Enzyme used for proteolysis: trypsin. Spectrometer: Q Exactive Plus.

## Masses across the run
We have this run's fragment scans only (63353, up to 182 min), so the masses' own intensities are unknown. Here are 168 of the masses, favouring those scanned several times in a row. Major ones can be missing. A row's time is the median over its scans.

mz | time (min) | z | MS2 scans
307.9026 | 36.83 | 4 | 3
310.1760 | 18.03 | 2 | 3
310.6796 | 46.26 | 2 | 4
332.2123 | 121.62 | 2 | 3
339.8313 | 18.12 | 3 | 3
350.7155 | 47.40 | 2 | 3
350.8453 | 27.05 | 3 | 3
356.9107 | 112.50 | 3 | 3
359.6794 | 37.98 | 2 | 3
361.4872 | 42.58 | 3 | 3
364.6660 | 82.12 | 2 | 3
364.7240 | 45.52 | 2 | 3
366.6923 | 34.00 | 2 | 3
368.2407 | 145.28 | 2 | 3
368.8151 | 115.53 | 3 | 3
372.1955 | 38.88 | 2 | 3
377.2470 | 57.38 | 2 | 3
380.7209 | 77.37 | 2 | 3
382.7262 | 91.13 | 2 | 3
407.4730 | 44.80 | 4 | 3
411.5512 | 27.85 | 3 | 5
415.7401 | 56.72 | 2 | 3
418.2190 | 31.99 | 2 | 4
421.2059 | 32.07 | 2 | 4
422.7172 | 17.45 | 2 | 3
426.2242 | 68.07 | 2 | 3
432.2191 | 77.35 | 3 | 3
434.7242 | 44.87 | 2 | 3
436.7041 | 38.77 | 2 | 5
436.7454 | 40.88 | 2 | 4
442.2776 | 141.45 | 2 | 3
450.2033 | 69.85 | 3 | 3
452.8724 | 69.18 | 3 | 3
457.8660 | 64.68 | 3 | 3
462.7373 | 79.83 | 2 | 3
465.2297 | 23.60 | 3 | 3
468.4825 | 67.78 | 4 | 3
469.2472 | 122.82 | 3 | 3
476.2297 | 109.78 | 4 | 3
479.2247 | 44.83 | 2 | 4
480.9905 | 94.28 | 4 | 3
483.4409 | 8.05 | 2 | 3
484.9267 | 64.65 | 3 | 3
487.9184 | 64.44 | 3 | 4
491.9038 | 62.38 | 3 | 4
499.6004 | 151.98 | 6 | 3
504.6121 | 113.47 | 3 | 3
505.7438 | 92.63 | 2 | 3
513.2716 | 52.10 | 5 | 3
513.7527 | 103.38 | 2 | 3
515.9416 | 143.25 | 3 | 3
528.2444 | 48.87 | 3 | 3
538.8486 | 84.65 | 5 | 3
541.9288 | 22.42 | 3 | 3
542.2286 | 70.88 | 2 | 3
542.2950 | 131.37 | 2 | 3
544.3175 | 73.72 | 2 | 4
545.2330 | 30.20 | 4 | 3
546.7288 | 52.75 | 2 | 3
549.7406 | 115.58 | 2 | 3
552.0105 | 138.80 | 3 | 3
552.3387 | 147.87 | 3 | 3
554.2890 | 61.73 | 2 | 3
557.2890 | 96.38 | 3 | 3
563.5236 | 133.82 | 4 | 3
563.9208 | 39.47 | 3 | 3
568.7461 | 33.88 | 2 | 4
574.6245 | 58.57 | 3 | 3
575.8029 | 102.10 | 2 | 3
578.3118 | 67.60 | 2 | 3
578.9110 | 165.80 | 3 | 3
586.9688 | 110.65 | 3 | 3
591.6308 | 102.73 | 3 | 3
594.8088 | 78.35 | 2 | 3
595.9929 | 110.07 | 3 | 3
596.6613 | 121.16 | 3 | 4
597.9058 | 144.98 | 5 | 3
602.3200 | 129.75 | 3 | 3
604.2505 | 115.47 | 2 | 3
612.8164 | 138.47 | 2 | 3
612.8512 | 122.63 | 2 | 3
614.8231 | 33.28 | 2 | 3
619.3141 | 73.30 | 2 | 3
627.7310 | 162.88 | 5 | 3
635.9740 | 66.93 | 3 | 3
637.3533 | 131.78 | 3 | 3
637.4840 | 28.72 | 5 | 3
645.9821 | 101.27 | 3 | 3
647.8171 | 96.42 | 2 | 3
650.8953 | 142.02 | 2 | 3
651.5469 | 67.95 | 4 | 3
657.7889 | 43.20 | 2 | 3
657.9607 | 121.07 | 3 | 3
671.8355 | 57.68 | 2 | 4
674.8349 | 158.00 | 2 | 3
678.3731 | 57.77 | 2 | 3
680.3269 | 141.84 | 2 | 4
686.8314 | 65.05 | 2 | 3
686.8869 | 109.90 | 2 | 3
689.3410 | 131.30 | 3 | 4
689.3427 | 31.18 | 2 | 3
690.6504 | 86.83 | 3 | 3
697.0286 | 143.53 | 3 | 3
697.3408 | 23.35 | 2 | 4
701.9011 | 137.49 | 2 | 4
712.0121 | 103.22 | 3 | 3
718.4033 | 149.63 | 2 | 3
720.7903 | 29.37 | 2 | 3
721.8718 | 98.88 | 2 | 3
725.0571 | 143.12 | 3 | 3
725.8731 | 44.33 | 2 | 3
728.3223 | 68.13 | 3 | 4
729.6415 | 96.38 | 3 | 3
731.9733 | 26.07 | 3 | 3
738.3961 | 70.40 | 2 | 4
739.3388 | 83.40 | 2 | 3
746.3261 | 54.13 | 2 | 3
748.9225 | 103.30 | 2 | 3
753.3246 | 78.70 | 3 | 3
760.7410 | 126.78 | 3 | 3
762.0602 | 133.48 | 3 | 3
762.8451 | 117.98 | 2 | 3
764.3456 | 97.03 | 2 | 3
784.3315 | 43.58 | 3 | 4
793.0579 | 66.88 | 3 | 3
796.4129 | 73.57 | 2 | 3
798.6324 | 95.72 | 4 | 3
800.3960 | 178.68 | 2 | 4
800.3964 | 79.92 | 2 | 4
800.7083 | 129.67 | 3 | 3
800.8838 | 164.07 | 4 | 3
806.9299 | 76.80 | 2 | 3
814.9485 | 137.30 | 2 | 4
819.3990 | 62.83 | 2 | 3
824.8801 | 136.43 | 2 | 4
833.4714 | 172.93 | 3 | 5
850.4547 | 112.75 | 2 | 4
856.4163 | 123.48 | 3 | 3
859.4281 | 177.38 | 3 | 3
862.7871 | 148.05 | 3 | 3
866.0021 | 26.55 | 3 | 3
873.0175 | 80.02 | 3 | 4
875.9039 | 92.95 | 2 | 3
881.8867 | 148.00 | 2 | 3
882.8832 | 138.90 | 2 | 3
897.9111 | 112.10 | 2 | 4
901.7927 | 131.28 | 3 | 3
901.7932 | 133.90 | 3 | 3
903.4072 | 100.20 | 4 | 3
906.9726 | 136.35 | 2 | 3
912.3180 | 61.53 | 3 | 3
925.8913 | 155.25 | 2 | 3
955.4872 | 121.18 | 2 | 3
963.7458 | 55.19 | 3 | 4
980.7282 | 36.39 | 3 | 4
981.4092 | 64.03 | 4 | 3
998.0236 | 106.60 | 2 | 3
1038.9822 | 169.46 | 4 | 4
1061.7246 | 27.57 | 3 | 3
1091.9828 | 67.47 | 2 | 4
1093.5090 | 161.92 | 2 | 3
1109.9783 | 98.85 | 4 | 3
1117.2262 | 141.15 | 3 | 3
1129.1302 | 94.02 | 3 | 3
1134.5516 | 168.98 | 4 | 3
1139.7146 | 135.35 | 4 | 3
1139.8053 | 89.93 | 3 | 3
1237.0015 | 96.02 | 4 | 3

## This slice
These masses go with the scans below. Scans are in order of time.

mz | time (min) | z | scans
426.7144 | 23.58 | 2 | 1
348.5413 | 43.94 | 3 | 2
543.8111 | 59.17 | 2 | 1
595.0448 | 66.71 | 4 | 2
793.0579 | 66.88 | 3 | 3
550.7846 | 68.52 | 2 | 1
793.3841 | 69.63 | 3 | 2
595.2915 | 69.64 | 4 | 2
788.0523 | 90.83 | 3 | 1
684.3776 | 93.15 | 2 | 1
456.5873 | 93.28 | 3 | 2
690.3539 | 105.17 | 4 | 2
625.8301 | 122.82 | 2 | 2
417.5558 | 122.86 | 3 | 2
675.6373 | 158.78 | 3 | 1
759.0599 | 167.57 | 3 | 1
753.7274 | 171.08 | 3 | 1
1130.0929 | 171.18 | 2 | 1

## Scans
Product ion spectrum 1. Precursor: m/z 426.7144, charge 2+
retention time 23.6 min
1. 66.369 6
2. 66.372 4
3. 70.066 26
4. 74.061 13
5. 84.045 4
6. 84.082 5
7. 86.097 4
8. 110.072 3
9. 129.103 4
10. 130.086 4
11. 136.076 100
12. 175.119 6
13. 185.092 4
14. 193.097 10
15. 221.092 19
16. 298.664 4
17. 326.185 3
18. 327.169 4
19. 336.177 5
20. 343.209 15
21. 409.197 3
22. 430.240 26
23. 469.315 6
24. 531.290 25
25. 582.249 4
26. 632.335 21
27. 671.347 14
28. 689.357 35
Peak labels: 70.066 [immonium P], 74.061 [immonium T], 136.076 [immonium Y], 175.119 [y1], 185.092 [internal SP], 193.097 [a2], 221.092 [b2], 326.185 [y3-NH3], 336.177 [y7-H2O²⁺], 343.209 [y3], 430.240 [y4], 531.290 [y5], 632.335 [y6], 671.347 [y7-H2O], 689.357 [y7]
Putative peptide: YGTTSPAR
Chance of being right: 99%

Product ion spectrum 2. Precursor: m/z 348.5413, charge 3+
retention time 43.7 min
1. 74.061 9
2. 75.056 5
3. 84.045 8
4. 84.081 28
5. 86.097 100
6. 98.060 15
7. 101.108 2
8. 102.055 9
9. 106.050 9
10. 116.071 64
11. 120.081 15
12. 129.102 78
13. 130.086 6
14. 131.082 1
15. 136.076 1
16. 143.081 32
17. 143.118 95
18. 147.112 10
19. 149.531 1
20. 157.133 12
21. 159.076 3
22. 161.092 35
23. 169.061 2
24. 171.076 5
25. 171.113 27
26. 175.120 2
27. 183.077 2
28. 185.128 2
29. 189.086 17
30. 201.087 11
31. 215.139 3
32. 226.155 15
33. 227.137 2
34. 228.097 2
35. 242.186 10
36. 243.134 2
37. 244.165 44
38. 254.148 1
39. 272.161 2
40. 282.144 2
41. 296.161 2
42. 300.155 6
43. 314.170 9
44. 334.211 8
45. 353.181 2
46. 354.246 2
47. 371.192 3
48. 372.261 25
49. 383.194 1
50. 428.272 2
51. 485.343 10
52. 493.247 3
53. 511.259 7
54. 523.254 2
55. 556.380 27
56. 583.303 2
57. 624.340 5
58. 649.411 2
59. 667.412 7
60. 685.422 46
Peak labels: 74.061 [y1²⁺], 84.045 [immonium E-H2O], 84.081 [immonium K-NH3], 86.097 [immonium L/I], 101.108 [immonium K], 102.055 [immonium E], 129.102 [y1-H2O], 130.086 [y1-NH3], 131.082 [internal TG-CO], 143.118 [internal GI-CO], 147.112 [y1], 157.133 [internal AI-CO], 159.076 [internal TG], 161.092 [a2], 171.076 [b2-H2O], 171.113 [internal GI], 183.077 [internal EA-H2O], 185.128 [internal AI], 189.086 [b2], 201.087 [internal EA], 215.139 [internal IE-CO], 226.155 [y2-H2O], 227.137 [y2-NH3], 228.097 [b3-H2O], 242.186 [internal IK], 243.134 [internal IE], 244.165 [y2], 254.148 [internal TGI-H2O], 272.161 [internal TGI], 282.144 [internal GIE-H2O], 296.161 [internal IEA-H2O], 300.155 [internal GIE], 314.170 [internal IEA], 334.211 [y6-H2O²⁺], 354.246 [y3-H2O], 371.192 [internal GIEA], 372.261 [y3], 428.272 [y8²⁺], 485.343 [y4], 556.380 [y5], 667.412 [y6-H2O], 685.422 [y6]
Putative peptide: STGIEAIKPK
Chance of being right: 99%

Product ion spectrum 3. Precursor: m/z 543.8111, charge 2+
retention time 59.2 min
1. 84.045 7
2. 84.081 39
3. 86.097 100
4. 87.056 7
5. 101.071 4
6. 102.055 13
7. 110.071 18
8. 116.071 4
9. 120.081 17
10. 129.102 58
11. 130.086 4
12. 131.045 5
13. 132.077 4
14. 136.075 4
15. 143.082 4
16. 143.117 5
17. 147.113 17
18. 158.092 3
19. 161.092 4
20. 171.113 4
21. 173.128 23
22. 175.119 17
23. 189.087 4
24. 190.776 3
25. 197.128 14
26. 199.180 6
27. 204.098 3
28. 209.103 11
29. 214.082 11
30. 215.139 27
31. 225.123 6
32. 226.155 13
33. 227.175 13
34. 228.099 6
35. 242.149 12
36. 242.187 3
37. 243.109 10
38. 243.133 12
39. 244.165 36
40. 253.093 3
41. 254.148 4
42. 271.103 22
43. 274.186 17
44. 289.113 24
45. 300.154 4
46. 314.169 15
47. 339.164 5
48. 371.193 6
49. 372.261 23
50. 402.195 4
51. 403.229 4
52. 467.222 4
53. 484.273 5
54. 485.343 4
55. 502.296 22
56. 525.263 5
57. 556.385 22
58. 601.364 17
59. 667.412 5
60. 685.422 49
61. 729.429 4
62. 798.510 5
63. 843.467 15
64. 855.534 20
Relative to scan 2, this peptide measures about 43.01 Da heavier. The peaks in common include that scan's y1, y2, y3, y4, y5 and y6.
Peak labels: 84.045 [immonium E-H2O], 84.081 [immonium K-NH3], 86.097 [immonium L/I], 102.055 [immonium E], 129.102 [y1-H2O], 130.086 [y1-NH3], 131.045 [b1], 143.117 [internal GI-CO], 147.113 [y1], 171.113 [internal GI], 204.098 [a2], 214.082 [b2-H2O], 215.139 [internal IE-CO], 225.123 [internal IE-H2O], 226.155 [y2-H2O], 242.187 [internal IK], 243.133 [internal IE], 244.165 [y2], 271.103 [b3-H2O], 289.113 [b3], 300.154 [internal GIE], 314.169 [internal IEA], 371.193 [internal GIEA], 372.261 [y3], 402.195 [b4], 485.343 [y4], 556.385 [y5], 667.412 [y6-H2O], 685.422 [y6], 798.510 [y7], 843.467 [b8], 855.534 [y8]
Putative peptide: [Carbamyl]-STGIEAIKPK
Chance of being right: 90%

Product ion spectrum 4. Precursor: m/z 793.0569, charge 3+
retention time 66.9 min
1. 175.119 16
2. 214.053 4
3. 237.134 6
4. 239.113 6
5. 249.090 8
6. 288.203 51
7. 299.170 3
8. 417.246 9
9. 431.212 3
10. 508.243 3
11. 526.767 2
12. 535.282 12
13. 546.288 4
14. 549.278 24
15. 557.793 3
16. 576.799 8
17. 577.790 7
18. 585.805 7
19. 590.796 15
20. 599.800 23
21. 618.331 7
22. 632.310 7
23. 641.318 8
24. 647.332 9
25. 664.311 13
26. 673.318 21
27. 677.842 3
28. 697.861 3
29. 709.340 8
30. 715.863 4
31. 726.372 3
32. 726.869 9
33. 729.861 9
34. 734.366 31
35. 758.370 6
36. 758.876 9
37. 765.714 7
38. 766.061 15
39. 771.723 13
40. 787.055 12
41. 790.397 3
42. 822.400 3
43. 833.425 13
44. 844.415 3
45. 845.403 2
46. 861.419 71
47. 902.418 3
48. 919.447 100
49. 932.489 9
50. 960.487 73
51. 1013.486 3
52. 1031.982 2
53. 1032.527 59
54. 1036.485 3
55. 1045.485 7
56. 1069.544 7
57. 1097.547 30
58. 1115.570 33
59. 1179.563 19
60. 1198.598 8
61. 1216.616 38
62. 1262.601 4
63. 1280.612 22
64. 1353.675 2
Peak labels: 175.119 [y1], 237.134 [internal VH], 239.113 [internal HT], 249.090 [internal TM[Oxidation]], 288.203 [y2], 299.170 [b3], 417.246 [y3], 431.212 [b7²⁺], 546.288 [y4], 549.278 [b9²⁺], 590.796 [b10-H2O²⁺], 599.800 [b10²⁺], 618.331 [b5], 647.332 [y5], 664.311 [b11-H2O²⁺], 673.318 [b11²⁺], 709.340 [y12²⁺], 726.869 [y13-CH4SO²⁺], 729.861 [b12²⁺], 734.366 [y6], 758.370 [b13²⁺], 758.876 [y13²⁺], 771.723 [prec-CH4SO³⁺], 787.055 [prec-H2O³⁺], 822.400 [b14²⁺], 833.425 [a7], 844.415 [y7-H2O], 845.403 [y7-NH3], 861.419 [b7], 902.418 [y8-NH3], 919.447 [y8], 932.489 [a8], 960.487 [b8], 1032.527 [y9], 1036.485 [b18-H2O²⁺], 1045.485 [b18²⁺], 1069.544 [a9], 1097.547 [b9], 1115.570 [y10-CH4SO], 1179.563 [y10], 1198.598 [b10], 1216.616 [y11-CH4SO], 1262.601 [y11-H2O], 1280.612 [y11], 1353.675 [y12-CH4SO]
Putative peptide: LGQYRNEVHTM[Oxidation]LGQSTEEIR
Chance of being right: 99%

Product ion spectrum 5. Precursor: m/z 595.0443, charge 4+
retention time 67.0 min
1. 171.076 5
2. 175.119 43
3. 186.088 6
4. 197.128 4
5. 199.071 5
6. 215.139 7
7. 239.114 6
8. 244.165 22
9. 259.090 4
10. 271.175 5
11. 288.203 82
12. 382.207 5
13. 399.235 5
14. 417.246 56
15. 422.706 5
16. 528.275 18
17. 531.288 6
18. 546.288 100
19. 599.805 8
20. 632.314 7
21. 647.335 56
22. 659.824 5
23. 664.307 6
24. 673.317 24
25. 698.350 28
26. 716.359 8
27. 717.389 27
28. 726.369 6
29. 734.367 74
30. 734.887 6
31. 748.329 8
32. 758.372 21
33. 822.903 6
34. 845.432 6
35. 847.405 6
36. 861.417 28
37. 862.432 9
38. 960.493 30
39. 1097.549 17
The same neutral mass as scan 4, in a different charge state and at about the same time. The peaks in common include scan 4's b11²⁺, b13²⁺, y1, y2, y3, y4, y5 and y6.
Peak labels: 175.119 [y1], 186.088 [internal GQ], 239.114 [internal HT], 259.090 [internal EE], 271.175 [a3], 288.203 [y2], 399.235 [y3-H2O], 417.246 [y3], 528.275 [y4-H2O], 546.288 [y4], 599.805 [b10²⁺], 647.335 [y5], 664.307 [b11-H2O²⁺], 673.317 [b11²⁺], 716.359 [y6-H2O], 734.367 [y6], 758.372 [b13²⁺], 861.417 [b7], 862.432 [y7], 960.493 [b8], 1097.549 [b9]
Putative peptide: LGQYRNEVHTM[Oxidation]LGQSTEEIR
Chance of being right: 99%

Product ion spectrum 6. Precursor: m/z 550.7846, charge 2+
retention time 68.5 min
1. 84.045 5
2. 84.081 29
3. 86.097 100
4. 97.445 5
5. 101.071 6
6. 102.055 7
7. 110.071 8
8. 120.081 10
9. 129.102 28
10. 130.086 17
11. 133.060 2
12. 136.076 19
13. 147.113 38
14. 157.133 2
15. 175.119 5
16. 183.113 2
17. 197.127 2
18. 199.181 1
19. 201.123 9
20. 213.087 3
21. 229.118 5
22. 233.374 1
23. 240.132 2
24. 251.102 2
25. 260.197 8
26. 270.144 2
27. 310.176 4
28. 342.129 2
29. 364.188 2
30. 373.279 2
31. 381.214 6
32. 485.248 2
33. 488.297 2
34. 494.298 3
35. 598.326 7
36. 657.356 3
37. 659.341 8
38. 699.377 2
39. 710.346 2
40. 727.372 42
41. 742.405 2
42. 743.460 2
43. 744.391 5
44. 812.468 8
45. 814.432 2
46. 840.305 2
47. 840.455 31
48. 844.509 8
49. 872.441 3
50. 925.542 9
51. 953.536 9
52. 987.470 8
Peak labels: 84.045 [immonium Q-NH3], 84.081 [immonium K-NH3], 86.097 [immonium L/I], 101.071 [immonium Q], 129.102 [y1-H2O], 130.086 [y1-NH3], 136.076 [immonium Y], 147.113 [y1], 201.123 [a2], 229.118 [b2], 251.102 [internal SY], 310.176 [y2], 364.188 [y3-NH3], 381.214 [y3], 494.298 [y4], 657.356 [y5], 727.372 [y6-NH3], 744.391 [y6], 872.441 [y7], 987.470 [y8]
Putative peptide: IDQSYLAYK
Chance of being right: 99%

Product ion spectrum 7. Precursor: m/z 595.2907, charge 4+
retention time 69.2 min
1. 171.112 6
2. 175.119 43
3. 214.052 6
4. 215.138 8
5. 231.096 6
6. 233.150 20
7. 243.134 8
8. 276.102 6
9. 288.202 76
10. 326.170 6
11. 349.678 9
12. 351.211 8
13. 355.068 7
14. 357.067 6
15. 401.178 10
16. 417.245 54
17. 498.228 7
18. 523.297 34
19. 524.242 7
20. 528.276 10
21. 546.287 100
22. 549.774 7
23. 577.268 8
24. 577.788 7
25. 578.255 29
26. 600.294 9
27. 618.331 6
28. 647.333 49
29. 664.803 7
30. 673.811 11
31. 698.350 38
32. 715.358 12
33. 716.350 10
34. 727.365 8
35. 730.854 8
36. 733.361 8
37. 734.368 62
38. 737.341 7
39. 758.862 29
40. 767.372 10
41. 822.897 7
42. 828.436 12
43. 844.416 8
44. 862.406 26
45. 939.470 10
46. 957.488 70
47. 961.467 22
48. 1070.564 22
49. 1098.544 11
Against scan 4, the neutral mass is about 0.98 Da heavier. Shared peaks include that scan's b5, y1, y2, y3, y4, y5 and y6. Shifted by that mass, divided by the ion's charge: that scan's b7 to 862.406, b8 to 961.467, b9²⁺ to 549.774, b10²⁺ to 600.294, b11²⁺ to 673.811.
Peak labels: 171.112 [b2], 175.119 [y1], 215.138 [internal EI-CO], 231.096 [internal TE], 243.134 [internal EI], 288.202 [y2], 401.178 [internal RN[Deamidated]E], 417.245 [y3], 528.276 [y4-H2O], 546.287 [y4], 549.774 [b9²⁺], 600.294 [b10²⁺], 618.331 [b5], 647.333 [y5], 664.803 [b11-H2O²⁺], 673.811 [b11²⁺], 715.358 [b6-H2O], 733.361 [b6], 734.368 [y6], 758.862 [b13²⁺], 822.897 [b14²⁺], 844.416 [y7-H2O], 862.406 [b7], 961.467 [b8]
Putative peptide: LGQYRN[Deamidated]EVHTM[Oxidation]LGQSTEEIR
Chance of being right: 80%
Other contenders: LGQ[Deamidated]YRNEVHTM[Oxidation]LGQSTEEIR, probability 15%
Too few site-determining ions to place the modification firmly.

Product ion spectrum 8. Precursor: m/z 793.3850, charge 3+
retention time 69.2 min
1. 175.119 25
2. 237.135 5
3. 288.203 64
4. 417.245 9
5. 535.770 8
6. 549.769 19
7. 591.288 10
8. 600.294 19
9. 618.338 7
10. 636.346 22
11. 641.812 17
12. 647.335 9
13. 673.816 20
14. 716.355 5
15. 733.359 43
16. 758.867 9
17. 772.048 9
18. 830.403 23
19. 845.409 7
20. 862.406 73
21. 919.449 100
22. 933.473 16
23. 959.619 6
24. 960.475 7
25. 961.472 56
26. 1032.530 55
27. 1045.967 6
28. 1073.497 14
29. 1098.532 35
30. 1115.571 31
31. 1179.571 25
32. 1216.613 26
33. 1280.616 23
Relative to scan 4, this peptide measures about 0.98 Da heavier. Recurring here: scan 4's y1, y2, y3, y5, y8, y9, y10 and y11. Moved by the same mass, divided by the ion's charge: scan 4's b7 to 862.406, b8 to 961.472, b9 to 1098.532, b9²⁺ to 549.769, b10²⁺ to 600.294.
Peak labels: 175.119 [y1], 237.135 [internal VH], 288.203 [y2], 417.245 [y3], 549.769 [b9²⁺], 591.288 [b10-H2O²⁺], 600.294 [b10²⁺], 618.338 [b5], 647.335 [y5], 673.816 [b11²⁺], 716.355 [y6-H2O], 733.359 [b6], 758.867 [b13²⁺], 772.048 [prec-CH4SO³⁺], 845.409 [y7-NH3], 862.406 [b7], 919.449 [y8], 933.473 [a8], 961.472 [b8], 1032.530 [y9], 1045.967 [b18²⁺], 1098.532 [b9], 1115.571 [y10-CH4SO], 1179.571 [y10], 1216.613 [y11-CH4SO], 1280.616 [y11]
Putative peptide: LGQYRN[Deamidated]EVHTM[Oxidation]LGQSTEEIR
Chance of being right: 95%

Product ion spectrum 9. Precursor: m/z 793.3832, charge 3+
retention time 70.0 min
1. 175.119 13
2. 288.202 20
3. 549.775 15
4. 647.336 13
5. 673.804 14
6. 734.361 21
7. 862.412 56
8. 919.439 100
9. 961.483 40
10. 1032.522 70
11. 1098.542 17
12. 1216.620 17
The same precursor as scan 8. Shared peaks include scan 8's b9, b9²⁺, b11²⁺, y1, y2, y5, y8 and y9.
Peak labels: 175.119 [y1], 288.202 [y2], 549.775 [b9²⁺], 647.336 [y5], 673.804 [b11²⁺], 734.361 [y6], 862.412 [b7], 919.439 [y8], 961.483 [b8], 1032.522 [y9], 1098.542 [b9], 1216.620 [y11-CH4SO]
Putative peptide: LGQYRN[Deamidated]EVHTM[Oxidation]LGQSTEEIR
Chance of being right: 60%
Other contenders: LGQ[Deamidated]YRNEVHTM[Oxidation]LGQSTEEIR, probability 25%; anything else, probability 15%
Too few site-determining ions to place the modification firmly.

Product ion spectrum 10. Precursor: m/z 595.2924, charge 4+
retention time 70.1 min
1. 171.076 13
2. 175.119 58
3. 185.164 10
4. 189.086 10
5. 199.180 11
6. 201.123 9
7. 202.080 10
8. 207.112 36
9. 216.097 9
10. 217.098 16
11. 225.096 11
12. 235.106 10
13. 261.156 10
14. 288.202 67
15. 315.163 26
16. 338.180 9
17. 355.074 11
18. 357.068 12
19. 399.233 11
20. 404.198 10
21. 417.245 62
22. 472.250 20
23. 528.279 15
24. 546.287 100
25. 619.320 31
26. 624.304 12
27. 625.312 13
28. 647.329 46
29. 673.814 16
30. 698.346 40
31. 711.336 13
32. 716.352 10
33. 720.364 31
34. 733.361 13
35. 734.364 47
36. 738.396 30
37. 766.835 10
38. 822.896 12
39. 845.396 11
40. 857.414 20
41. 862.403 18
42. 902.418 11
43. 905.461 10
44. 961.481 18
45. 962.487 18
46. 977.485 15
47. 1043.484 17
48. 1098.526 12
Same neutral mass as scan 8, in a different charge state. The peaks in common include scan 8's b7, b8, b9, b11²⁺, y1, y2, y3 and y5.
Peak labels: 171.076 [internal ST-H2O], 175.119 [y1], 189.086 [internal ST], 216.097 [internal QS], 288.202 [y2], 315.163 [y5-H2O²⁺], 338.180 [internal VHT], 399.233 [y3-H2O], 417.245 [y3], 528.279 [y4-H2O], 546.287 [y4], 647.329 [y5], 673.814 [b11²⁺], 716.352 [y6-H2O], 733.361 [b6], 734.364 [y6], 822.896 [b14²⁺], 845.396 [y7-NH3], 857.414 [b15-H2O²⁺], 862.403 [b7], 902.418 [y8-NH3], 961.481 [b8], 962.487 [b8 M+1], 1098.526 [b9]
Putative peptide: LGQYRN[Deamidated]EVHTM[Oxidation]LGQSTEEIR
Chance of being right: 55%
Other contenders: LGQ[Deamidated]YRNEVHTM[Oxidation]LGQSTEEIR, probability 40%
Too few site-determining ions to place the modification firmly.

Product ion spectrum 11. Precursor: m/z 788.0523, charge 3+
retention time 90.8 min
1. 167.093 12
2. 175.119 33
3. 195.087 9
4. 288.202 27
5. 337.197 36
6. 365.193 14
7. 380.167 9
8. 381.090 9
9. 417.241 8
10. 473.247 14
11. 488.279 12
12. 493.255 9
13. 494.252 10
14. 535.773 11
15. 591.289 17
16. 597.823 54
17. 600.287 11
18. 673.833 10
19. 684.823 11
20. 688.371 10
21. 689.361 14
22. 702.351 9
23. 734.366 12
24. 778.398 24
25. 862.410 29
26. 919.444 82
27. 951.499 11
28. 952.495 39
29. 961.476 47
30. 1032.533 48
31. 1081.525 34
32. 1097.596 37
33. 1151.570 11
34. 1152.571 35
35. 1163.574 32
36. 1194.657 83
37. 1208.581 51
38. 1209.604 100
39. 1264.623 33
Compared with scan 8, this peptide measures about 16.00 Da lighter. Shared peaks include scan 8's b7, b8, b10²⁺, y1, y2, y3, y8 and y9. Shifted by that mass: that scan's y10 to 1163.574, y11 to 1264.623.
Peak labels: 175.119 [y1], 288.202 [y2], 417.241 [y3], 591.289 [b10-H2O²⁺], 600.287 [b10²⁺], 734.366 [y6], 862.410 [b7], 919.444 [y8], 961.476 [b8], 1032.533 [y9], 1081.525 [b9-NH3], 1163.574 [y10], 1264.623 [y11]
Putative peptide: LGQYRN[Deamidated]EVHTMLGQSTEEIR
Chance of being right: 70%
Other contenders: LGQ[Deamidated]YRNEVHTMLGQSTEEIR, probability 25%
Too few site-determining ions to place the modification firmly.

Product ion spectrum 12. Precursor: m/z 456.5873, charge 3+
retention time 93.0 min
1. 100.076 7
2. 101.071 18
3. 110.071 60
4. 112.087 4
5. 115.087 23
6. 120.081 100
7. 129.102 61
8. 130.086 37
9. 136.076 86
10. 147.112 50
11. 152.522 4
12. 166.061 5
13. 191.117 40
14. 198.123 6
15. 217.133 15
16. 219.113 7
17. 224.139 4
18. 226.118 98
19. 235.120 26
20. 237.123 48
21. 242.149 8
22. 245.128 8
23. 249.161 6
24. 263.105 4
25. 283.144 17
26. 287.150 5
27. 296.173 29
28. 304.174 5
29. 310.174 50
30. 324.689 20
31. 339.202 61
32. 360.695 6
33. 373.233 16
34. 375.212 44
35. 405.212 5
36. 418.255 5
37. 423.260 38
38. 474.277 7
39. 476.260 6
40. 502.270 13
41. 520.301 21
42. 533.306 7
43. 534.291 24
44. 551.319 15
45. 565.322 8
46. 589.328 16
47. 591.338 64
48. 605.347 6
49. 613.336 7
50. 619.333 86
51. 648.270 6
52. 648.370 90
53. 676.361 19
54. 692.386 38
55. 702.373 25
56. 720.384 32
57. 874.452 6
Peak labels: 101.071 [immonium Q], 112.087 [immonium R-NH3], 120.081 [immonium F], 129.102 [y1-H2O], 130.086 [y1-NH3], 136.076 [immonium Y], 147.112 [y1], 191.117 [a2], 198.123 [internal PQ-CO], 217.133 [internal PF-CO], 219.113 [b2], 226.118 [internal PQ], 242.149 [internal QI], 245.128 [internal PF], 304.174 [internal FR], 310.174 [y2], 324.689 [y5²⁺], 339.202 [internal PQI], 360.695 [b6²⁺], 375.212 [b3], 405.212 [internal QIY], 423.260 [y3], 533.306 [y4-H2O], 534.291 [y4-NH3], 551.319 [y4], 591.338 [a5], 619.333 [b5], 648.370 [y5], 692.386 [a6], 702.373 [b6-H2O], 720.384 [b6]
Putative peptide: AFRPFTPQIYK
Chance of being right: 99%

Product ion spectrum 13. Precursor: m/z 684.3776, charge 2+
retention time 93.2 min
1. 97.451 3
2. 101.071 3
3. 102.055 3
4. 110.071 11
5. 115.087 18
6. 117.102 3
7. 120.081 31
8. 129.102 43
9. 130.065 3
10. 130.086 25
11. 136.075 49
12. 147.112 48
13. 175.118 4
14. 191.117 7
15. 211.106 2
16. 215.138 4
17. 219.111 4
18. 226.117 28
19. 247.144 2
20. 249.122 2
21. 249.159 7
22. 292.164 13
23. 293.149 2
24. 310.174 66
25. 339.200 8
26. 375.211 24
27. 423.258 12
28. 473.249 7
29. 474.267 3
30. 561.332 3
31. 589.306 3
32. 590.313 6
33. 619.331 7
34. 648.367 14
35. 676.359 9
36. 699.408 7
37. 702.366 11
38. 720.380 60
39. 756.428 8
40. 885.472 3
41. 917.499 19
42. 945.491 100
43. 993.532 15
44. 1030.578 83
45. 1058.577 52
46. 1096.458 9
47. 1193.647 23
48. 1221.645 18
Same neutral mass as scan 12, in a different charge state and at about the same time. The peaks in common include scan 12's b2, b3, b5, b6, y1, y2, y3 and y5.
Peak labels: 101.071 [immonium Q], 120.081 [immonium F], 129.102 [y1-H2O], 130.086 [y1-NH3], 136.075 [immonium Y], 147.112 [y1], 191.117 [a2], 219.111 [b2], 226.117 [internal PQ], 249.122 [internal FT], 292.164 [y2-H2O], 293.149 [y2-NH3], 310.174 [y2], 339.200 [internal PQI], 375.211 [b3], 423.258 [y3], 473.249 [b8²⁺], 619.331 [b5], 648.367 [y5], 702.366 [b6-H2O], 720.380 [b6], 917.499 [a8], 945.491 [b8], 993.532 [y8], 1030.578 [a9], 1058.577 [b9], 1193.647 [a10], 1221.645 [b10]
Putative peptide: AFRPFTPQIYK
Chance of being right: 99%

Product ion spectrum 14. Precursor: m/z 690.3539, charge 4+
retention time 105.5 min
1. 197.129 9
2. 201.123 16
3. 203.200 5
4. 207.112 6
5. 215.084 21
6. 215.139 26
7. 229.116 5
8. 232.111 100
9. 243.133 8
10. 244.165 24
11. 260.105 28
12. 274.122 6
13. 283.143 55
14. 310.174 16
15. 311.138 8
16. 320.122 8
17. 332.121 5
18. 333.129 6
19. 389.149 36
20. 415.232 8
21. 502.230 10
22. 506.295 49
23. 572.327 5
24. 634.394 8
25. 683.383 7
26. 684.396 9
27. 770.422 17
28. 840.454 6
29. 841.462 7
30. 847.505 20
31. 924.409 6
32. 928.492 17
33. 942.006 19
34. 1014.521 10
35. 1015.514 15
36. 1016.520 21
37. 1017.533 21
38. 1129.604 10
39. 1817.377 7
Peak labels: 197.129 [internal PV], 201.123 [internal VE-CO], 215.139 [internal EI-CO], 229.116 [internal VE], 232.111 [a2], 243.133 [internal EI], 260.105 [b2], 274.122 [internal LC[Carbamidomethyl]], 310.174 [y2], 389.149 [b3], 502.230 [b4], 506.295 [y4], 634.394 [y5], 847.505 [y7], 942.006 [y17²⁺]
Putative peptide: C[Carbamidomethyl]VEILC[Carbamidomethyl]TPPRVEN[Deamidated]GDGINVKPVYK
Chance of being right: 90%

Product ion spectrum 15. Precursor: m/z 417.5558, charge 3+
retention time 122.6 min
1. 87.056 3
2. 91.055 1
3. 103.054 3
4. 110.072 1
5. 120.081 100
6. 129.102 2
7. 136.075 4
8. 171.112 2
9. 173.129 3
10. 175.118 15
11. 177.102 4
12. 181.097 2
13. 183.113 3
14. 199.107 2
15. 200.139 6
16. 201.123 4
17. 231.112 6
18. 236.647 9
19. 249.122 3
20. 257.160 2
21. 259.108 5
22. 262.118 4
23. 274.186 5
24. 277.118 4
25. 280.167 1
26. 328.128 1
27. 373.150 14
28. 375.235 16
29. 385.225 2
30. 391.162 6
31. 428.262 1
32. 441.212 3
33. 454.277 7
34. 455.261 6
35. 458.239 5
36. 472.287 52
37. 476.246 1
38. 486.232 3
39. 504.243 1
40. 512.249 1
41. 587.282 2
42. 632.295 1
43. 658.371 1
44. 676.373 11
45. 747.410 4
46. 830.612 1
Peak labels: 87.056 [immonium N], 120.081 [immonium F], 171.112 [internal PT-CO], 173.129 [internal TV-CO], 175.118 [y1], 181.097 [internal PT-H2O], 183.113 [internal TV-H2O], 199.107 [internal PT], 201.123 [internal TV], 236.647 [y4²⁺], 249.122 [a2], 257.160 [y2-NH3], 259.108 [b2-H2O], 262.118 [internal FN], 274.186 [y2], 277.118 [b2], 373.150 [b3-H2O], 375.235 [y3], 391.162 [b3], 454.277 [y4-H2O], 455.261 [y4-NH3], 472.287 [y4], 476.246 [a4], 486.232 [b4-H2O], 504.243 [b4], 632.295 [b6], 658.371 [y6-H2O], 676.373 [y6], 747.410 [y7]
Putative peptide: EFNIAGFPTVR
Chance of being right: 99%

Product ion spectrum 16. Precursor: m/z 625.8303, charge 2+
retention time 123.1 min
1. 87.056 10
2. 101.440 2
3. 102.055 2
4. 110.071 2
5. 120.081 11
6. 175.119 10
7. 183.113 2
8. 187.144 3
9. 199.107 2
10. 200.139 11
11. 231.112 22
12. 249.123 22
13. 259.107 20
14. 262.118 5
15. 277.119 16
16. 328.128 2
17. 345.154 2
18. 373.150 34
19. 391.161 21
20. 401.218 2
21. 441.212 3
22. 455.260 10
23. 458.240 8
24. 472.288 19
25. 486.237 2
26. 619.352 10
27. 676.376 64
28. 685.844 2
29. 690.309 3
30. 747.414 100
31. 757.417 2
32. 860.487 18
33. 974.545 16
Same neutral mass as scan 15, at another charge and at about the same time. Recurring here: that scan's b2, b3, y1, y4, y6 and y7.
Peak labels: 87.056 [immonium N], 102.055 [a1], 120.081 [immonium F], 175.119 [y1], 199.107 [internal PT], 249.123 [a2], 259.107 [b2-H2O], 262.118 [internal FN], 277.119 [b2], 373.150 [b3-H2O], 391.161 [b3], 455.260 [y4-NH3], 472.288 [y4], 486.237 [b4-H2O], 619.352 [y5], 676.376 [y6], 747.414 [y7], 974.545 [y9]
Putative peptide: EFNIAGFPTVR
Chance of being right: 99%

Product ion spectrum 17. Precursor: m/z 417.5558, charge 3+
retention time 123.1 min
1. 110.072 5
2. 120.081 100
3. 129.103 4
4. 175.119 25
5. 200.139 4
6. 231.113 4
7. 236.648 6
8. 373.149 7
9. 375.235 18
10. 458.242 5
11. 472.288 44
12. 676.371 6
The same precursor as scan 15. Shared peaks include that scan's y1, y3, y4, y4²⁺ and y6.
Peak labels: 120.081 [immonium F], 175.119 [y1], 236.648 [y4²⁺], 373.149 [b3-H2O], 375.235 [y3], 472.288 [y4], 676.371 [y6]
Putative peptide: EFNIAGFPTVR
Chance of being right: 90%

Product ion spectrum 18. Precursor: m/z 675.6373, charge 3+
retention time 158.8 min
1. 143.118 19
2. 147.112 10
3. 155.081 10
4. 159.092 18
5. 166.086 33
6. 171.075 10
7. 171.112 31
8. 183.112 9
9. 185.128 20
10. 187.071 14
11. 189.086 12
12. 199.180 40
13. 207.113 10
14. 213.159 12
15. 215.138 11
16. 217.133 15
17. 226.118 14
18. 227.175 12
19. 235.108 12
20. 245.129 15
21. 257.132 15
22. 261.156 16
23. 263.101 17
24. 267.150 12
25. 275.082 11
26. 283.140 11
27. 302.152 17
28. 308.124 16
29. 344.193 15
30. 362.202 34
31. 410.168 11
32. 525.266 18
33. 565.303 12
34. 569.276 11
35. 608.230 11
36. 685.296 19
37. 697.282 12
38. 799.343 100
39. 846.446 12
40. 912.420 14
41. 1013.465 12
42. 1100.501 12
Peak labels: 147.112 [y1], 189.086 [a2], 261.156 [y2], 344.193 [y3-H2O], 362.202 [y3], 410.168 [internal FFD], 525.266 [y4], 608.230 [b5-H2O], 685.296 [y5], 697.282 [b6], 799.343 [y6], 912.420 [y7], 1013.465 [y8], 1100.501 [y9]
Putative peptide: ESFFDALDSTLNC[Carbamidomethyl]YTNK
Chance of being right: 99%

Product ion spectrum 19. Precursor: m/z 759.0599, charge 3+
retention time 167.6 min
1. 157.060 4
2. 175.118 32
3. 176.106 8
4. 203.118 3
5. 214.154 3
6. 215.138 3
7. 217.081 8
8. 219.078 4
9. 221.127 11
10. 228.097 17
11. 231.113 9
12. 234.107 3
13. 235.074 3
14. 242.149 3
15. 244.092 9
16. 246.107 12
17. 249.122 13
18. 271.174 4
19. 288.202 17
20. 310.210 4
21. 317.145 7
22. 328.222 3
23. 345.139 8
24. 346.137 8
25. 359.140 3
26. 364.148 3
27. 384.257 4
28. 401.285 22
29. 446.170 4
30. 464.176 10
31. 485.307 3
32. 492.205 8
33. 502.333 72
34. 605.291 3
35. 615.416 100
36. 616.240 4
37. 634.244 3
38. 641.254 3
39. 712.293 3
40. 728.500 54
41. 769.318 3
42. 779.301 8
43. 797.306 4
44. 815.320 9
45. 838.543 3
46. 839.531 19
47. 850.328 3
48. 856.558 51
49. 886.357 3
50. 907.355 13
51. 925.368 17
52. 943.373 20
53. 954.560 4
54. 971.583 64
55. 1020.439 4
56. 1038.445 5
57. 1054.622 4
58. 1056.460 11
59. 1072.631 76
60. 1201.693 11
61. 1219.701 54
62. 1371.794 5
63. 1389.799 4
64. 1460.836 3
Peak labels: 157.060 [b2-H2O], 175.118 [y1], 214.154 [internal QL-CO], 215.138 [internal LT], 217.081 [internal TD], 219.078 [internal AM[Oxidation]], 221.127 [internal FT-CO], 228.097 [b3-H2O], 231.113 [internal FT-H2O], 235.074 [internal M[Oxidation]S], 242.149 [internal QL], 244.092 [internal DQ], 246.107 [b3], 249.122 [internal FT], 271.174 [y2-NH3], 288.202 [y2], 310.210 [internal LLT-H2O], 317.145 [b4], 328.222 [internal LLT], 345.139 [internal TDQ], 346.137 [internal FTD-H2O], 364.148 [internal FTD], 384.257 [y3-NH3], 401.285 [y3], 446.170 [b5-H2O], 464.176 [b5], 485.307 [y4-NH3], 492.205 [internal FTDQ], 502.333 [y4], 615.416 [y5], 634.244 [b7-H2O], 728.500 [y6], 797.306 [b8-H2O], 815.320 [b8], 838.543 [y7-H2O], 839.531 [y7-NH3], 856.558 [y7], 886.357 [b9], 925.368 [b10-H2O], 943.373 [b10], 954.560 [y8-NH3], 971.583 [y8], 1038.445 [b11-H2O], 1054.622 [y9-H2O], 1056.460 [b11], 1072.631 [y9], 1201.693 [y10-H2O], 1219.701 [y10], 1371.794 [y12-H2O], 1389.799 [y12], 1460.836 [y13]
Putative peptide: SSAAM[Oxidation]STYAGIFTDQLLTLLR
Chance of being right: 99%

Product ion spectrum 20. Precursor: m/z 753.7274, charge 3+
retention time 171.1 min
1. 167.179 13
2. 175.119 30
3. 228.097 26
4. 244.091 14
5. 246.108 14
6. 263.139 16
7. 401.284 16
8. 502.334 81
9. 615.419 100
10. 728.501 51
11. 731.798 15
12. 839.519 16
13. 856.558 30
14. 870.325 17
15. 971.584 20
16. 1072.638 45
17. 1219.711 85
Relative to scan 19, the neutral mass is about 16.00 Da lighter. Shared peaks include scan 19's y3, y4, y5, y6, y7, y8, y9 and y10.
Peak labels: 175.119 [y1], 228.097 [b3-H2O], 244.091 [internal DQ], 246.108 [b3], 401.284 [y3], 502.334 [y4], 615.419 [y5], 728.501 [y6], 856.558 [y7], 971.584 [y8], 1072.638 [y9], 1219.711 [y10]
Putative peptide: SSAAMSTYAGIFTDQLLTLLR
Chance of being right: 99%

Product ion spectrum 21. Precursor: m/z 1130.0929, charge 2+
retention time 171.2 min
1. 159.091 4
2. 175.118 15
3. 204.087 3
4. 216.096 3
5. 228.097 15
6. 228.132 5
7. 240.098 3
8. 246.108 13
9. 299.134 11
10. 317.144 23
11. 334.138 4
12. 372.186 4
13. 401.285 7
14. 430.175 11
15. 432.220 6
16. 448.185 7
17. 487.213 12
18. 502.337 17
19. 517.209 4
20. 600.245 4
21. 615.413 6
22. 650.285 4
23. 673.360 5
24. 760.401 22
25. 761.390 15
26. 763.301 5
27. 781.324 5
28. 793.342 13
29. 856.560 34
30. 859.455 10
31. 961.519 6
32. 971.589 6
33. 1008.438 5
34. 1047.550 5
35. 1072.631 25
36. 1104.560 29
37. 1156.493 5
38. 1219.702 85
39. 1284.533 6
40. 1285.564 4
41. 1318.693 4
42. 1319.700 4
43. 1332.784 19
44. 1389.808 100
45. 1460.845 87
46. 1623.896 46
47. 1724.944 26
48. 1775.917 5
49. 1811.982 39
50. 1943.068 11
Same neutral mass as scan 20, at another charge and at about the same time. The peaks in common include that scan's y1, y3, y4, y5, y7, y8, y9 and y10.
Peak labels: 175.118 [y1], 228.097 [b3-H2O], 246.108 [b3], 299.134 [b4-H2O], 317.144 [b4], 401.285 [y3], 430.175 [b5-H2O], 448.185 [b5], 502.337 [y4], 517.209 [b6-H2O], 615.413 [y5], 781.324 [b8-H2O], 856.560 [y7], 971.589 [y8], 1072.631 [y9], 1219.702 [y10], 1332.784 [y11], 1389.808 [y12], 1460.845 [y13], 1623.896 [y14], 1724.944 [y15], 1811.982 [y16]
Putative peptide: SSAAMSTYAGIFTDQLLTLLR
Chance of being right: 99%
Looks chimeric with: DSGRDYVSQFESSSLGQQLNLNLLENWDTLGSTVSQLQER, charge 4, m/z 1129.30; its peaks: 432.220 [y3], 673.360 [y5], 793.342 [b7], 859.455 [y7], 1008.438 [b9], 1104.560 [y10], 1318.693 [y12]

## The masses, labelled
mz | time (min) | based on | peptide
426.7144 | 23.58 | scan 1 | YGTTSPAR
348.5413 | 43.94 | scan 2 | STGIEAIKPK
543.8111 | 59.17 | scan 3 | [Carbamyl]-STGIEAIKPK
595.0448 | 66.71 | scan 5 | LGQYRNEVHTM[Oxidation]LGQSTEEIR
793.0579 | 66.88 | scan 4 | LGQYRNEVHTM[Oxidation]LGQSTEEIR
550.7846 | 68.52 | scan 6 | IDQSYLAYK
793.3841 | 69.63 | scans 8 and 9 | LGQYRN[Deamidated]EVHTM[Oxidation]LGQSTEEIR
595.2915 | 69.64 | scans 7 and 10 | LGQYRN[Deamidated]EVHTM[Oxidation]LGQSTEEIR (site uncertain)
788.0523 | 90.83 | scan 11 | LGQYRN[Deamidated]EVHTMLGQSTEEIR (site uncertain)
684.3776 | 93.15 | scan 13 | AFRPFTPQIYK
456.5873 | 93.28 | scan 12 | AFRPFTPQIYK
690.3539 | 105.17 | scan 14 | C[Carbamidomethyl]VEILC[Carbamidomethyl]TPPRVEN[Deamidated]GDGINVKPVYK
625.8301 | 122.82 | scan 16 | EFNIAGFPTVR
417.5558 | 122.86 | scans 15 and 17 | EFNIAGFPTVR
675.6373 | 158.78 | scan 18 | ESFFDALDSTLNC[Carbamidomethyl]YTNK
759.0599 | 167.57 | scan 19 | SSAAM[Oxidation]STYAGIFTDQLLTLLR
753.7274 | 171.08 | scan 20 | SSAAMSTYAGIFTDQLLTLLR
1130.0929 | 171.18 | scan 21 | SSAAMSTYAGIFTDQLLTLLR